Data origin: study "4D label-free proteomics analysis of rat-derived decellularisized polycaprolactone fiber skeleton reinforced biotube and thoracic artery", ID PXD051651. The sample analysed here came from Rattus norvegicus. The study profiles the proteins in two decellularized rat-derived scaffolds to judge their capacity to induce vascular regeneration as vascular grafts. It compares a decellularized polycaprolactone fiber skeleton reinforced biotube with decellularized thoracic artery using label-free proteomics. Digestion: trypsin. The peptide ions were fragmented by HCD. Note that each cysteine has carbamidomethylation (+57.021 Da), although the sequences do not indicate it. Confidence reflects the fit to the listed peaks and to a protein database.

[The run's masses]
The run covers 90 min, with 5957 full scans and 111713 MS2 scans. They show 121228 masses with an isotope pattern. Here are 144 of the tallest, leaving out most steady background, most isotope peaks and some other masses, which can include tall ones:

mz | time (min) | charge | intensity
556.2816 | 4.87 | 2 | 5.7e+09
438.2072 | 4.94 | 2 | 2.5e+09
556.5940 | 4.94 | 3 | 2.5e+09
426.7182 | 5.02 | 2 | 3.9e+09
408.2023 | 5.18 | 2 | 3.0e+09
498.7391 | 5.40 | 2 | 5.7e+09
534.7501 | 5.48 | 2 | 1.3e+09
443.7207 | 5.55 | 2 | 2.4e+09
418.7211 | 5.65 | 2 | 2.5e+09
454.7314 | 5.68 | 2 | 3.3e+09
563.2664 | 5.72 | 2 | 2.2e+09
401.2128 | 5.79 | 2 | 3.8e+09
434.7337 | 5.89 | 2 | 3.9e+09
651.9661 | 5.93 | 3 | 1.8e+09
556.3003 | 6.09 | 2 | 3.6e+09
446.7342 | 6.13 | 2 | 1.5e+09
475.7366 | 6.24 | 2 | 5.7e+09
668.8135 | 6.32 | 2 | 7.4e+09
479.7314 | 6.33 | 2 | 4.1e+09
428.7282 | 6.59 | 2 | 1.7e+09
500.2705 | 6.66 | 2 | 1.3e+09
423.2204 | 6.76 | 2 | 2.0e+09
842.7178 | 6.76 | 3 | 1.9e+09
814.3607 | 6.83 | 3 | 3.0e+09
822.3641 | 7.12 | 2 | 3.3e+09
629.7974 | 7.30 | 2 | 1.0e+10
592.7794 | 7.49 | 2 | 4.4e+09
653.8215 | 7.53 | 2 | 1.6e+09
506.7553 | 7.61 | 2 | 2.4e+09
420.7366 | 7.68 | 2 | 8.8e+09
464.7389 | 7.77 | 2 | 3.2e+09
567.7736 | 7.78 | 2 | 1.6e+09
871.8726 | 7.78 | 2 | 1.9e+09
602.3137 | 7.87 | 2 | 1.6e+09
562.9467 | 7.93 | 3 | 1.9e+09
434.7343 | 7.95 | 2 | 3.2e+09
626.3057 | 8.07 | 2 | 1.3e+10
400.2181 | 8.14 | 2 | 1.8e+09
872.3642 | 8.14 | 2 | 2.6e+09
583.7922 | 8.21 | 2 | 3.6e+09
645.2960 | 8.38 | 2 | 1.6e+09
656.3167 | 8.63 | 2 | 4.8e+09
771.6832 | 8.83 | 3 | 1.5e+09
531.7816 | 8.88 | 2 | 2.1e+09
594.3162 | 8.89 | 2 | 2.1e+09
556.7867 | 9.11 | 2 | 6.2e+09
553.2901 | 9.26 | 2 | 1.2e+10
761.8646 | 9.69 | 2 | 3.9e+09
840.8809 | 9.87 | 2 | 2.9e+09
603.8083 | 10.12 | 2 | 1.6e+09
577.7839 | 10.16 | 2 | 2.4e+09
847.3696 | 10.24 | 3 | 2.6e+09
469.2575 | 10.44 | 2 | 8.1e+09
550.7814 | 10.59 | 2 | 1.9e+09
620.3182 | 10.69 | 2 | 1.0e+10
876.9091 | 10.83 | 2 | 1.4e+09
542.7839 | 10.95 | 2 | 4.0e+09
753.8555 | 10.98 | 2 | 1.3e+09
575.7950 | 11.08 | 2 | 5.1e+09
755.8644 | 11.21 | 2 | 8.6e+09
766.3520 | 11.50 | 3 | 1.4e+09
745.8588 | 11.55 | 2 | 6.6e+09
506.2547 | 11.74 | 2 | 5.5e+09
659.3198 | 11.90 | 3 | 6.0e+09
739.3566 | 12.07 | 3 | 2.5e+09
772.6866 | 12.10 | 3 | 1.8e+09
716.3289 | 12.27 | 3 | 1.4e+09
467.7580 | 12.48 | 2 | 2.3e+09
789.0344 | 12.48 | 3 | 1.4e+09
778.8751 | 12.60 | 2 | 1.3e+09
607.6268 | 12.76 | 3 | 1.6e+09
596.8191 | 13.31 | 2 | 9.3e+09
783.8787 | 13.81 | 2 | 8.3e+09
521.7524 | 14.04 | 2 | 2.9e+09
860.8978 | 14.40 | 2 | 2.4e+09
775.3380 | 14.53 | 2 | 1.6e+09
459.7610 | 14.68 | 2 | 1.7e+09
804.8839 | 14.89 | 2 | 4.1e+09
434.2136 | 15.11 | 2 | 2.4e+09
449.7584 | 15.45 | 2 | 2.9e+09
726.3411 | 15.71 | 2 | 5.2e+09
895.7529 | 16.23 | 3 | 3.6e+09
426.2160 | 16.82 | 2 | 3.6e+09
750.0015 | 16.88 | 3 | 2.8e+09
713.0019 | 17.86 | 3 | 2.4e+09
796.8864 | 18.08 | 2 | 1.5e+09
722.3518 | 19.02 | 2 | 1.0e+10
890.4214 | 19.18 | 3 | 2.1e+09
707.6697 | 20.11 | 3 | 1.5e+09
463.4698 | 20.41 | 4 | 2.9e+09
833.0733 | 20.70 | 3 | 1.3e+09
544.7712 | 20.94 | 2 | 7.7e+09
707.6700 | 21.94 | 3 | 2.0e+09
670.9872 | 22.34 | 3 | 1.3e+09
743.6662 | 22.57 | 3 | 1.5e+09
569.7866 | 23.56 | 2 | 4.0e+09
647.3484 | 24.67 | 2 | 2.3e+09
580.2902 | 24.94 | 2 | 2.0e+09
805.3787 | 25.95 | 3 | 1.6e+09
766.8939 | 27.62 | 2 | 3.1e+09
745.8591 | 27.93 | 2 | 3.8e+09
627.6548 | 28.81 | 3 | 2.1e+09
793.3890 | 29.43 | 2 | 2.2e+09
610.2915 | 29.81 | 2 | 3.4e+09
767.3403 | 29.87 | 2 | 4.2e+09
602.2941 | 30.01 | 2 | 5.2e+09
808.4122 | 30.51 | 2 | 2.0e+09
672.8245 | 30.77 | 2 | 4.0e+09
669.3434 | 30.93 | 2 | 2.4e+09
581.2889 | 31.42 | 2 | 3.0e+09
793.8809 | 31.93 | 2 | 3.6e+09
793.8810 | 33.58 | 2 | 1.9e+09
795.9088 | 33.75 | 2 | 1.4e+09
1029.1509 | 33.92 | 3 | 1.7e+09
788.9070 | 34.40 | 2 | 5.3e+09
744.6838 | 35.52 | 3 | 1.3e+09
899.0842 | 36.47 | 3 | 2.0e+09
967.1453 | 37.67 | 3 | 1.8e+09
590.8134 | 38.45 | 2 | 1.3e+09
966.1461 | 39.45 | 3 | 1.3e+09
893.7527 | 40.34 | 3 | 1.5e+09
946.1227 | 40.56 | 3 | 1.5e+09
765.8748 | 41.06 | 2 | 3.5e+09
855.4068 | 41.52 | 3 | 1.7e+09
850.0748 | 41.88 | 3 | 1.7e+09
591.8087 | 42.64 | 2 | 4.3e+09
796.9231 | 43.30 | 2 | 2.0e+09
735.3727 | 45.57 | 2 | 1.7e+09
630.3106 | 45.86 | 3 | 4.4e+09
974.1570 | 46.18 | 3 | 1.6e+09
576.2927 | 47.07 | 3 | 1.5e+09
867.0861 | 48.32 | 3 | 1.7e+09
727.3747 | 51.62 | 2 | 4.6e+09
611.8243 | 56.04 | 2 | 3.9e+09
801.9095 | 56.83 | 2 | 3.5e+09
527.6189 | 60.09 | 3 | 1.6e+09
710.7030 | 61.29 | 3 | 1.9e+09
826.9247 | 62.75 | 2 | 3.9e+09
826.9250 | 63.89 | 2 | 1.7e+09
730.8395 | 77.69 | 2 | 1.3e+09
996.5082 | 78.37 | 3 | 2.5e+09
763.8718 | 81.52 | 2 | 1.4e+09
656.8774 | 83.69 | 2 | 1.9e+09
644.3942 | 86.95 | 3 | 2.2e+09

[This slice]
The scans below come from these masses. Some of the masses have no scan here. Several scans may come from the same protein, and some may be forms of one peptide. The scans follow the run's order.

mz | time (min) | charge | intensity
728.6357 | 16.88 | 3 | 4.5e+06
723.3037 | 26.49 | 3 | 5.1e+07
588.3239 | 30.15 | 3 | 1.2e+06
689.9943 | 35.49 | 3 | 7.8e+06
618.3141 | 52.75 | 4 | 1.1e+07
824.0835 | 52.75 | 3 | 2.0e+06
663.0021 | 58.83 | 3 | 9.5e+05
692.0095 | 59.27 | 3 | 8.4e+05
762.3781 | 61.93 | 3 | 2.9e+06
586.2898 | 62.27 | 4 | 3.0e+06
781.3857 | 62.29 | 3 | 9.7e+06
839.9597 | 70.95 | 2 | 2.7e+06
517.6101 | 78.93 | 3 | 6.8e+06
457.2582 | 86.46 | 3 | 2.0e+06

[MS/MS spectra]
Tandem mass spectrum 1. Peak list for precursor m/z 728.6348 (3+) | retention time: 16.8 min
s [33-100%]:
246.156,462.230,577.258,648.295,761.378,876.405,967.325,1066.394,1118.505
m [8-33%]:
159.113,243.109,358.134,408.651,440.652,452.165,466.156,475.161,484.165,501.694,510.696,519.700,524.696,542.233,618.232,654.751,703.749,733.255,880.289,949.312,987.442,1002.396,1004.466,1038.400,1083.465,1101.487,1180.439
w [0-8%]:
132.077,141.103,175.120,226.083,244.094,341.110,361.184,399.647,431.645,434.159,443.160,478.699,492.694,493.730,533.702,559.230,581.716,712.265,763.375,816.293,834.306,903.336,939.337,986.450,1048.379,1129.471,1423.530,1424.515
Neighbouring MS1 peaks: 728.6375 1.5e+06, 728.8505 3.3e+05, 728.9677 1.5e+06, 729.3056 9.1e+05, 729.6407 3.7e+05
Call: GDRCEDM[Oxidation]SVNQDLADTDAR
Estimated confidence: 0.99
Other candidates: none found
Protein: Annexin A1 (Anxa1, P07150)
What each peak is:
- y1, 175.120
- y2, 246.156
- y3, 361.184
- y4, 462.230
- y5, 577.258
- y6, 648.295
- y7, 761.378
- y8, 876.405
- y9, 1004.466
- y10, 1118.505
- b5, 618.232
- b6, 733.255
- b7, 880.289
- b7^2, 440.652
- b8, 967.325
- b8^2, 484.165
- b9, 1066.394
- b9^2, 533.702
- b10, 1180.439
- b11^2, 654.751
- b12, 1423.530
- b12^2, 712.265
- y9-H2O, 986.450
- y9-NH3, 987.442
- y9-H2O^2, 493.730
- y10-NH3, 1101.487
- b7-CH4SO, 816.293
- b7-H2O^2, 431.645
- b8-H2O, 949.312
- b8-H2O^2, 475.161
- b9-CH4SO, 1002.396
- b9-H2O, 1048.379
- b9-H2O^2, 524.696
- b10-H2O^2, 581.716
- b12-NH3^2, 703.749
- a8, 939.337
- a9, 1038.400
- internal NQ, 243.109
- internal QD, 244.094
- internal NQD, 358.134

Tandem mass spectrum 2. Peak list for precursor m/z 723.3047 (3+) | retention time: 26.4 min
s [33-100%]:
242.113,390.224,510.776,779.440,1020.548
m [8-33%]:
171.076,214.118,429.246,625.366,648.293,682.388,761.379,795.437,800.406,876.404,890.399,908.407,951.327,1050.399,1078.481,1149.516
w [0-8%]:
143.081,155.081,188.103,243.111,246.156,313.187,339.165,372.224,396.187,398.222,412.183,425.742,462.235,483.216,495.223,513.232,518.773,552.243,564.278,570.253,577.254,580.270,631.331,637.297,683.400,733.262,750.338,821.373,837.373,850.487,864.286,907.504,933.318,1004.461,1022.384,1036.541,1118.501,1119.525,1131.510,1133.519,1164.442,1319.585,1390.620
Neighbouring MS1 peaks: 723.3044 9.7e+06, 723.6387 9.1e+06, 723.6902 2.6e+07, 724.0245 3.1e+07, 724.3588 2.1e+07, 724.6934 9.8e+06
Compared with scan 1, this peptide measures about 15.99 Da lighter. The peaks in common include scan 1's y2, y4, y5, y6, y7, y8, y9 and y10. Shifted by that mass: that scan's b7 to 864.286, b8 to 951.327, b9 to 1050.399, b10 to 1164.442.
Call: GDRCEDMSVNQDLADTDAR
Estimated confidence: 0.90
Other candidates: none found
Protein: Annexin A1 (Anxa1, P07150)
What each peak is:
- y2, 246.156
- y4, 462.235
- y5, 577.254
- y6, 648.293
- y7, 761.379
- y8, 876.404
- y9, 1004.461
- y10, 1118.501
- b6, 733.262
- b7, 864.286
- b8, 951.327
- b9, 1050.399
- b10, 1164.442
- b8-H2O, 933.318

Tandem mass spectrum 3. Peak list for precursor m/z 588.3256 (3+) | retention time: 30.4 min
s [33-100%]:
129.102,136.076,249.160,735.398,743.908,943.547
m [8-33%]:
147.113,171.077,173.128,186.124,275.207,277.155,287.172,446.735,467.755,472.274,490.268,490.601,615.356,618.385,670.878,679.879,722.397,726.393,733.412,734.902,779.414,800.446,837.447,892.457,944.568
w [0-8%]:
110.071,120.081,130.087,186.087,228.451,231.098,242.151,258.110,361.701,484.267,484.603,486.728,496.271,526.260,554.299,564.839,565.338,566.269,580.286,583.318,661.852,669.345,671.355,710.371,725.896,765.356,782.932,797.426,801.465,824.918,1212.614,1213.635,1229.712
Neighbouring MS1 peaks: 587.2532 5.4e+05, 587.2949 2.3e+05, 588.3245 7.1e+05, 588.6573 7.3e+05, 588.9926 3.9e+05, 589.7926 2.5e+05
Call: YLQETGKPLDETLKK
Estimated confidence: 0.99
Other candidates: none found
Protein: Annexin A1 (Anxa1, P07150)
What each peak is:
- y1, 147.113
- y2, 275.207
- y5, 618.385
- y6, 733.412
- y8, 943.547
- y8^2, 472.274
- y10^2, 564.839
- y11, 1229.712
- y11^2, 615.356
- y12^2, 679.879
- y13^2, 743.908
- y13^3, 496.271
- y14^2, 800.446
- b2, 277.155
- y1-H2O, 129.102
- y1-NH3, 130.087
- y12-H2O^2, 670.878
- y12-NH3^2, 671.355
- y13-H2O^2, 734.902
- y13-NH3^2, 735.398
- a2, 249.160
- internal GK, 186.124
- internal ET, 231.098
- internal LQ, 242.151
- internal QE, 258.110
- internal TGK, 287.172
- internal PLDETL, 669.345
- immonium Y, 136.076
- y10^2 13C, 565.338

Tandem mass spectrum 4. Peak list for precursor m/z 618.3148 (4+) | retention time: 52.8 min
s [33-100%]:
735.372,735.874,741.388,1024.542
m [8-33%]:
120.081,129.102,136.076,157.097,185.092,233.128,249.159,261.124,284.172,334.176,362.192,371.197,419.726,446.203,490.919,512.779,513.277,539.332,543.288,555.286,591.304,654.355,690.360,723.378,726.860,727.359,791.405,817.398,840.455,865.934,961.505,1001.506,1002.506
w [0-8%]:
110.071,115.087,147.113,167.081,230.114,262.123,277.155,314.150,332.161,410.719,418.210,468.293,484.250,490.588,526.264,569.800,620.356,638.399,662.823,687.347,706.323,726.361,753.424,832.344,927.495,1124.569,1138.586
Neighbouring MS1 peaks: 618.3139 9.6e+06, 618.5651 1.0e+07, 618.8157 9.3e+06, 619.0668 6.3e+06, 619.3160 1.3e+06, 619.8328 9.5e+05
Call: KGGPGSAVSPYPSFNPSSDVAALHK
Estimated confidence: 0.99
Other candidates: none found
Protein: Annexin A1 (Anxa1, P07150)
What each peak is:
- y1, 147.113
- y2, 284.172
- y4, 468.293
- y5, 539.332
- y6, 638.399
- y7, 753.424
- y8, 840.455
- y9, 927.495
- y10, 1024.542
- y10^2, 512.779
- y11, 1138.586
- y11^2, 569.800
- y14^2, 735.372
- y14^3, 490.588
- b6, 484.250
- b7, 555.286
- b8, 654.355
- b9, 741.388
- b9^2, 371.197
- b10^2, 419.726
- b11, 1001.506
- y1-H2O, 129.102
- y14-H2O^2, 726.361
- y14-NH3^2, 726.860
- b9-H2O, 723.378
- b9-H2O^2, 362.192
- b10-H2O^2, 410.719
- internal SP-CO, 157.097
- internal SP-H2O, 167.081
- internal SP, 185.092
- internal PY-CO, 233.128
- internal PY, 261.124
- internal PSF-H2O, 314.150
- internal PSF, 332.161
- internal PSFN, 446.203
- internal PYPSFN, 706.323
- immonium H, 110.071
- immonium F, 120.081
- immonium Y, 136.076
- y14^3 13C, 490.919
- y14-NH3^2 13C, 727.359
- b11 13C, 1002.506

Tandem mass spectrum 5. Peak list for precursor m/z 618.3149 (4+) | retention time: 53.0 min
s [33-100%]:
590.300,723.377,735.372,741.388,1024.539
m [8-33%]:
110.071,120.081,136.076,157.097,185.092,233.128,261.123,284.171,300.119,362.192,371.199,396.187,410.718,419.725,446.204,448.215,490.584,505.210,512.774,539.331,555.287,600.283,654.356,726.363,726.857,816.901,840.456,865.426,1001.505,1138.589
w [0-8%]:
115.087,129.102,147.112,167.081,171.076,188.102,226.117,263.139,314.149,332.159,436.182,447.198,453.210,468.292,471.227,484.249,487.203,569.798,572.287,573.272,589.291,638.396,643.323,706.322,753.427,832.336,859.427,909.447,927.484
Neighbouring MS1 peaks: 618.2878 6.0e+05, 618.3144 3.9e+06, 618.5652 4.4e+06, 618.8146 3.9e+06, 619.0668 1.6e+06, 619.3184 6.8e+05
The same precursor as scan 4 and at about the same time. The peaks in common include scan 4's y8, y9, y10, y10^2, y11, y11^2, y14^2 and y14^3.
Call: KGGPGSAVSPYPSFNPSSDVAALHK
Estimated confidence: 0.99
Other candidates: none found
Protein: Annexin A1 (Anxa1, P07150)
What each peak is:
- y1, 147.112
- y2, 284.171
- y4, 468.292
- y5, 539.331
- y6, 638.396
- y7, 753.427
- y8, 840.456
- y9, 927.484
- y10, 1024.539
- y10^2, 512.774
- y11, 1138.589
- y11^2, 569.798
- y12^2, 643.323
- y14^2, 735.372
- y14^3, 490.584
- y15^2, 816.901
- y16^2, 865.426
- b6, 484.249
- b7, 555.287
- b8, 654.356
- b9, 741.388
- b9^2, 371.199
- b10^2, 419.725
- b11, 1001.505
- y1-H2O, 129.102
- y14-H2O^2, 726.363
- y14-NH3^2, 726.857
- b3-NH3, 226.117
- b9-H2O, 723.377
- b9-H2O^2, 362.192
- b10-H2O^2, 410.718
- internal SP-CO, 157.097
- internal SP-H2O, 167.081
- internal SP, 185.092
- internal PY-CO, 233.128
- internal PY, 261.123
- internal PSF-H2O, 314.149
- internal PSF, 332.159
- internal PSFN, 446.204
- internal PYPSFN, 706.322
- immonium H, 110.071
- immonium F, 120.081
- immonium Y, 136.076

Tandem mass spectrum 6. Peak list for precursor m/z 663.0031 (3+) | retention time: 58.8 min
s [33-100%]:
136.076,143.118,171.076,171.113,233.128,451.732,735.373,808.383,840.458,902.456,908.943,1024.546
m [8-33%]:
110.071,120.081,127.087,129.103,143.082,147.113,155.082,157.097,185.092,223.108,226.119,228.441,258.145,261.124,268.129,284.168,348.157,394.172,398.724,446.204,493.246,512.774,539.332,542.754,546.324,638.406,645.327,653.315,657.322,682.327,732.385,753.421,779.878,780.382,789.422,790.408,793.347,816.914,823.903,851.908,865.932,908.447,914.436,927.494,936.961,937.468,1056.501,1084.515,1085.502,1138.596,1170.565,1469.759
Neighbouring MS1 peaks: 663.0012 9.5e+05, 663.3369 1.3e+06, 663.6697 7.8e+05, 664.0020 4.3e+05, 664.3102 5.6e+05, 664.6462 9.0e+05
Relative to scan 4, the neutral mass is about 483.24 Da lighter. Recurring here: that scan's y6, y7, y8, y9, y10, y10^2, y11 and y14^2. Shifted by that mass: scan 4's b8 to 171.113 (b2 here), b9 to 258.145 (b3 here).
Call: AVSPYPSFNPSSDVAALHK
Estimated confidence: 0.99
Other candidates: none found
Protein: Annexin A1 (Anxa1, P07150)
What each peak is:
- y1, 147.113
- y2, 284.168
- y5, 539.332
- y6, 638.406
- y7, 753.421
- y8, 840.458
- y9, 927.494
- y10, 1024.546
- y10^2, 512.774
- y11, 1138.596
- y14, 1469.759
- y14^2, 735.373
- y15^2, 816.914
- y17^2, 908.943
- b2, 171.113
- b3, 258.145
- y1-H2O, 129.103
- y15-NH3^2, 808.383
- a2, 143.118
- precursor-NH3^3, 657.322
- internal AA, 143.082
- internal SP-CO, 157.097
- internal SP, 185.092
- internal PY-CO, 233.128
- internal PY, 261.124
- internal SPY, 348.157
- internal PSFN, 446.204
- immonium H, 110.071
- immonium F, 120.081
- immonium Y, 136.076

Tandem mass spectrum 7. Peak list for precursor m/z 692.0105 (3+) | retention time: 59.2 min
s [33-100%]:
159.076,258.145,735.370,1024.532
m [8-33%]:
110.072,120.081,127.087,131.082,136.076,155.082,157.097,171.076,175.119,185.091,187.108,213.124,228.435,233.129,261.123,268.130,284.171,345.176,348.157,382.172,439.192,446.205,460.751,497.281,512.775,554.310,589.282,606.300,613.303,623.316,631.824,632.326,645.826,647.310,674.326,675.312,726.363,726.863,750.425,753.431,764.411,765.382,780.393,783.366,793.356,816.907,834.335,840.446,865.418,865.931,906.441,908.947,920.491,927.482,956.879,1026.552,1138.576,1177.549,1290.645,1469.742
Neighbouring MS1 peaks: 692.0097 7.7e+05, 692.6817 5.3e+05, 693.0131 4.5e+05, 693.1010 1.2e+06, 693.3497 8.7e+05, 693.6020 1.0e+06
Relative to scan 6, the neutral mass is about 87.02 Da heavier. Recurring here: that scan's y9, y10, y10^2, y11, y14, y14^2, y15^2 and y17^2. Shifted by that mass: scan 6's b3 to 345.176 (b4 here).
Call: SAVSPYPSFNPSSDVAALHK
Estimated confidence: 0.99
Other candidates: none found
Protein: Annexin A1 (Anxa1, P07150)
What each peak is:
- y2, 284.171
- y7, 753.431
- y8, 840.446
- y9, 927.482
- y10, 1024.532
- y10^2, 512.775
- y11, 1138.576
- y14, 1469.742
- y14^2, 735.370
- y15^2, 816.907
- y16^2, 865.418
- y17^2, 908.947
- y17^3, 606.300
- b2, 159.076
- b3, 258.145
- b4, 345.176
- y14-H2O^2, 726.363
- y14-NH3^2, 726.863
- a2, 131.082
- internal SP-CO, 157.097
- internal SP, 185.091
- internal VS, 187.108
- internal PY-CO, 233.129
- internal PY, 261.123
- internal SPY, 348.157
- internal PSFN, 446.205
- immonium H, 110.072
- immonium F, 120.081
- immonium Y, 136.076

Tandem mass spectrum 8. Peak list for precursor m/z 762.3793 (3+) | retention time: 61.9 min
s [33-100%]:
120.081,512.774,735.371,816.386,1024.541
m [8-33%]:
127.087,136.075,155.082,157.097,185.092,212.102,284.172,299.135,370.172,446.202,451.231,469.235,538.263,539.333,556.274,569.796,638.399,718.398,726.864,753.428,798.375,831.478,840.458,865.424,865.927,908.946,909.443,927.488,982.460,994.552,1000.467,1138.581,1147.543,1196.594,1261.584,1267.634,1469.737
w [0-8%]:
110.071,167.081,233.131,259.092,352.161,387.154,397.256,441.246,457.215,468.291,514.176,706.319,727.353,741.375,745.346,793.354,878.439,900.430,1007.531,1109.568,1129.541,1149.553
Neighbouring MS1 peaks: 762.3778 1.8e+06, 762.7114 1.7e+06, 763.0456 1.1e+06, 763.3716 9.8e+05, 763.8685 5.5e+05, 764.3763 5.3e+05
Against scan 4, the neutral mass is about 185.11 Da lighter. The peaks in common include that scan's y7, y8, y9, y10, y10^2, y11, y11^2 and y14^2. Moved by the same mass: scan 4's b6 to 299.135 (b4 here), b7 to 370.172 (b5 here), b8 to 469.235 (b6 here), b9 to 556.274 (b7 here), b11 to 816.386 (b9 here).
Call: GPGSAVSPYPSFNPSSDVAALHK
Estimated confidence: 0.95
Other candidates: none found
Protein: Annexin A1 (Anxa1, P07150)
What each peak is:
- y2, 284.172
- y3, 397.256
- y4, 468.291
- y5, 539.333
- y6, 638.399
- y7, 753.428
- y8, 840.458
- y9, 927.488
- y10, 1024.541
- y10^2, 512.774
- y11, 1138.581
- y11^2, 569.796
- y14, 1469.737
- y14^2, 735.371
- y16^2, 865.424
- y17^2, 908.946
- b2, 155.082
- b3, 212.102
- b4, 299.135
- b5, 370.172
- b6, 469.235
- b7, 556.274
- b9, 816.386
- b11, 1000.467
- b12, 1147.543
- b13, 1261.584
- y12-H2O, 1267.634
- y14-NH3^2, 726.864
- y17-NH3^2, 900.430
- b5-H2O, 352.161
- b6-H2O, 451.231
- b7-H2O, 538.263
- b9-H2O, 798.375
- b11-H2O, 982.460
- b12-H2O, 1129.541
- a2, 127.087
- a6, 441.246
- internal SP-CO, 157.097
- internal SP-H2O, 167.081
- internal SP, 185.092
- internal PSSD, 387.154
- internal PSFN, 446.202
- internal PYPSFN, 706.319
- immonium H, 110.071
- immonium F, 120.081
- immonium Y, 136.075
- y16^2 13C, 865.927
- y17^2 13C, 909.443

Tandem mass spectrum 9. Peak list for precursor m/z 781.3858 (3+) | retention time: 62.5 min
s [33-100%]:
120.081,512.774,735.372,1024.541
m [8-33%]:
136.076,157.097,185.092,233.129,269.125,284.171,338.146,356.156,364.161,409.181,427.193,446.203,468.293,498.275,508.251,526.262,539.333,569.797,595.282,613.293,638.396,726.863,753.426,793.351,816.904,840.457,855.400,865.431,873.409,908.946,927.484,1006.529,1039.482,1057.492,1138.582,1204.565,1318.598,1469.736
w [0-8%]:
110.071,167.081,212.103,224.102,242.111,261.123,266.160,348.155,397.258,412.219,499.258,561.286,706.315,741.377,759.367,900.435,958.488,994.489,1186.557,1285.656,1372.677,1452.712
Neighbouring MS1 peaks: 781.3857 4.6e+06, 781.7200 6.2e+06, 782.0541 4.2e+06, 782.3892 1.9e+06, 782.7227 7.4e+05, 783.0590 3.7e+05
Against scan 8, the neutral mass is about 57.02 Da heavier. Shared peaks include that scan's y10, y10^2, y11, y11^2, y14, y14^2, y16^2 and y17^2. Moved by the same mass: that scan's b2 to 212.103 (b3 here), b3 to 269.125 (b4 here), b4 to 356.156 (b5 here), b5 to 427.193 (b6 here), b6 to 526.262 (b7 here).
Call: GGPGSAVSPYPSFNPSSDVAALHK
Estimated confidence: 0.99
Other candidates: none found
Protein: Annexin A1 (Anxa1, P07150)
What each peak is:
- y2, 284.171
- y3, 397.258
- y4, 468.293
- y5, 539.333
- y6, 638.396
- y7, 753.426
- y8, 840.457
- y9, 927.484
- y10, 1024.541
- y10^2, 512.774
- y11, 1138.582
- y11^2, 569.797
- y12, 1285.656
- y13, 1372.677
- y14, 1469.736
- y14^2, 735.372
- y15^2, 816.904
- y16^2, 865.431
- y17^2, 908.946
- y18^2, 958.488
- b3, 212.103
- b4, 269.125
- b5, 356.156
- b6, 427.193
- b7, 526.262
- b8, 613.293
- b10, 873.409
- b12, 1057.492
- b13, 1204.565
- b14, 1318.598
- y2-H2O, 266.160
- y8-NH3^2, 412.219
- y10-H2O, 1006.529
- y11-NH3^2, 561.286
- y14-NH3, 1452.712
- y14-NH3^2, 726.863
- y17-NH3^2, 900.435
- b5-H2O, 338.146
- b6-H2O, 409.181
- b7-H2O, 508.251
- b8-H2O, 595.282
- b10-H2O, 855.400
- b12-H2O, 1039.482
- b13-H2O, 1186.557
- internal SP-CO, 157.097
- internal SP-H2O, 167.081
- internal SP, 185.092
- internal PGS-H2O, 224.102
- internal PY-CO, 233.129
- internal PGS, 242.111
- internal PY, 261.123
- internal SPY, 348.155
- internal PSFN, 446.203
- internal PYPSFN, 706.315
- immonium H, 110.071
- immonium F, 120.081
- immonium Y, 136.076

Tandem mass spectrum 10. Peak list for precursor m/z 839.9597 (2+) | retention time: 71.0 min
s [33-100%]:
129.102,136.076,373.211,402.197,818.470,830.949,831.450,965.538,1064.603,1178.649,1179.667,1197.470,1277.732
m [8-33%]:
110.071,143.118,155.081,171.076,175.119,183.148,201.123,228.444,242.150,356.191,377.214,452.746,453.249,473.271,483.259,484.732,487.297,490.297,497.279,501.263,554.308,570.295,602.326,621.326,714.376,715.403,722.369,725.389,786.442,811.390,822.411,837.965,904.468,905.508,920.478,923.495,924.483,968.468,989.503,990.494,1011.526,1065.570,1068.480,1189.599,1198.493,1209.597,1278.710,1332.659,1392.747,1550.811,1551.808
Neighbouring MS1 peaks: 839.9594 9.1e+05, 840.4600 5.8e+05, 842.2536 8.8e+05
Call: KGTDVNVFNTILTTR
Estimated confidence: 0.99
Other candidates: none found
Protein: Annexin A1 (Anxa1, P07150)
What each peak is:
- y1, 175.119
- y3, 377.214
- y4, 490.297
- y7, 818.470
- y8, 965.538
- y9, 1064.603
- y10, 1178.649
- y12, 1392.747
- y14, 1550.811
- b4, 402.197
- b5, 501.263
- b7, 714.376
- y4-NH3, 473.271
- b5-H2O, 483.259
- precursor-H2O^2, 830.949
- precursor-NH3^2, 831.450
- y14 13C, 1551.808

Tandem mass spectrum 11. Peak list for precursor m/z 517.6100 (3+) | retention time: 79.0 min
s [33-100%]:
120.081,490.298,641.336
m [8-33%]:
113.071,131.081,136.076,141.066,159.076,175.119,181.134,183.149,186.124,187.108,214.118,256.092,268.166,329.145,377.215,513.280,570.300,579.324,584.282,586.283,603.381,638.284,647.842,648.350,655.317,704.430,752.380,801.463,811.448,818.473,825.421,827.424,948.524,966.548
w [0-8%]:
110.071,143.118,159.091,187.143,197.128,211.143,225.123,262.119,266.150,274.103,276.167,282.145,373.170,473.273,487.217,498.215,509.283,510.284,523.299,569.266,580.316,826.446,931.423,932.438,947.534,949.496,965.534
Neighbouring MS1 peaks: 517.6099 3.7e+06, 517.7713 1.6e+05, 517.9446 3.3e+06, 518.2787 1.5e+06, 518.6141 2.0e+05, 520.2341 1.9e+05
Against scan 10, this peptide measures about 128.10 Da lighter. Recurring here: that scan's y1, y3, y4, y7 and y8. Moved by the same mass: that scan's b4 to 274.103 (b3 here), b5 to 373.170 (b4 here), b7 to 586.283 (b6 here).
Call: GTDVNVFNTILTTR
Estimated confidence: 0.99
Other candidates: none found
Protein: Annexin A1 (Anxa1, P07150)
What each peak is:
- y1, 175.119
- y2, 276.167
- y3, 377.215
- y4, 490.298
- y5, 603.381
- y6, 704.430
- y7, 818.473
- y8, 965.534
- b2, 159.076
- b3, 274.103
- b4, 373.170
- b5, 487.217
- b6, 586.283
- y4-NH3, 473.273
- y8-H2O, 947.534
- y8-NH3, 948.524
- b2-H2O, 141.066
- b3-H2O, 256.092
- b9-NH3, 931.423
- a2, 131.081
- internal VN-CO, 186.124
- internal VN, 214.118
- internal FN, 262.119
- internal DVN, 329.145
- immonium F, 120.081

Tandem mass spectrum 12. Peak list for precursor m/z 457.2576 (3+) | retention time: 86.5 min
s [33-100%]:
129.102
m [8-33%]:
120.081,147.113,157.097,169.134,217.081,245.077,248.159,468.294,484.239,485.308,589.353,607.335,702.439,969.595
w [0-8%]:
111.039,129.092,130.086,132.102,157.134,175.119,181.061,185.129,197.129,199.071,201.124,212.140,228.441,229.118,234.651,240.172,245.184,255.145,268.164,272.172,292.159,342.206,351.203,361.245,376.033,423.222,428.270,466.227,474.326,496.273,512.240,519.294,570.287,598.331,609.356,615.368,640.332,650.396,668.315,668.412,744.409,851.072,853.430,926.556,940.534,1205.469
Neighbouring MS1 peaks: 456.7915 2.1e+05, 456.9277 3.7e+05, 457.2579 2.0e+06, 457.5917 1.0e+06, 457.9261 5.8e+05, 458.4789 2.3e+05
Call: GVDEAT[Dehydrated]IIDILTK
Estimated confidence: 0.70
Other candidates: GVD[Dehydrated]EATIIDILTK (0.10); GVDE[Dehydrated]ATIIDILTK (0.05); something unlisted (0.15)
Localization is not certain.
Protein: Annexin A1 (Anxa1, P07150)
What each peak is for the first candidate:
- y1, 147.113
- y2, 248.159
- y3, 361.245
- y4, 474.326
- y5, 589.353
- y6, 702.439
- y9, 969.595
- y11^2, 607.335
- b2, 157.097
- y1-NH3, 130.086
- y11-H2O^2, 598.331
- a2, 129.102
- internal T[Dehydrated]I-CO, 169.134
- internal T[Dehydrated]I, 197.129
- internal ID-CO, 201.124
- internal DE-CO, 217.081
- internal ID, 229.118
- internal DE, 245.077
- internal AT[Dehydrated]I, 268.164

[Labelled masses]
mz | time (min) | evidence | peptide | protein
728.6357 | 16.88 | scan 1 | GDRCEDM[Oxidation]SVNQDLADTDAR | Anxa1
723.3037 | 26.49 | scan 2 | GDRCEDMSVNQDLADTDAR | Anxa1
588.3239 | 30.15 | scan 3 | YLQETGKPLDETLKK | Anxa1
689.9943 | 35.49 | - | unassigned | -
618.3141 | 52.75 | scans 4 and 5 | KGGPGSAVSPYPSFNPSSDVAALHK | Anxa1
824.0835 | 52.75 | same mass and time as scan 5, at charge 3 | KGGPGSAVSPYPSFNPSSDVAALHK | Anxa1
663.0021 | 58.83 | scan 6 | AVSPYPSFNPSSDVAALHK | Anxa1
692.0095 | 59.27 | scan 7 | SAVSPYPSFNPSSDVAALHK | Anxa1
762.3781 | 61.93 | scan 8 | GPGSAVSPYPSFNPSSDVAALHK | Anxa1
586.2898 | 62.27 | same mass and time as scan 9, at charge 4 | GGPGSAVSPYPSFNPSSDVAALHK | Anxa1
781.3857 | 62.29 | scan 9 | GGPGSAVSPYPSFNPSSDVAALHK | Anxa1
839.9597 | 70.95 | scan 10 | KGTDVNVFNTILTTR | Anxa1
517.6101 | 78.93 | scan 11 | GTDVNVFNTILTTR | Anxa1
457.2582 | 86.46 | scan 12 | GVDEAT[Dehydrated]IIDILTK (site uncertain) | Anxa1

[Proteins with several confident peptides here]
- Scans 1, 2, 3, 4, 5, 6, 7, 8, 9, 10, 11 and 12: 10 peptides of Annexin A1 (Anxa1, P07150). These scans cover residues 29-53, 59-71, 84-98, 186-204 and 214-228 of its 346 residues.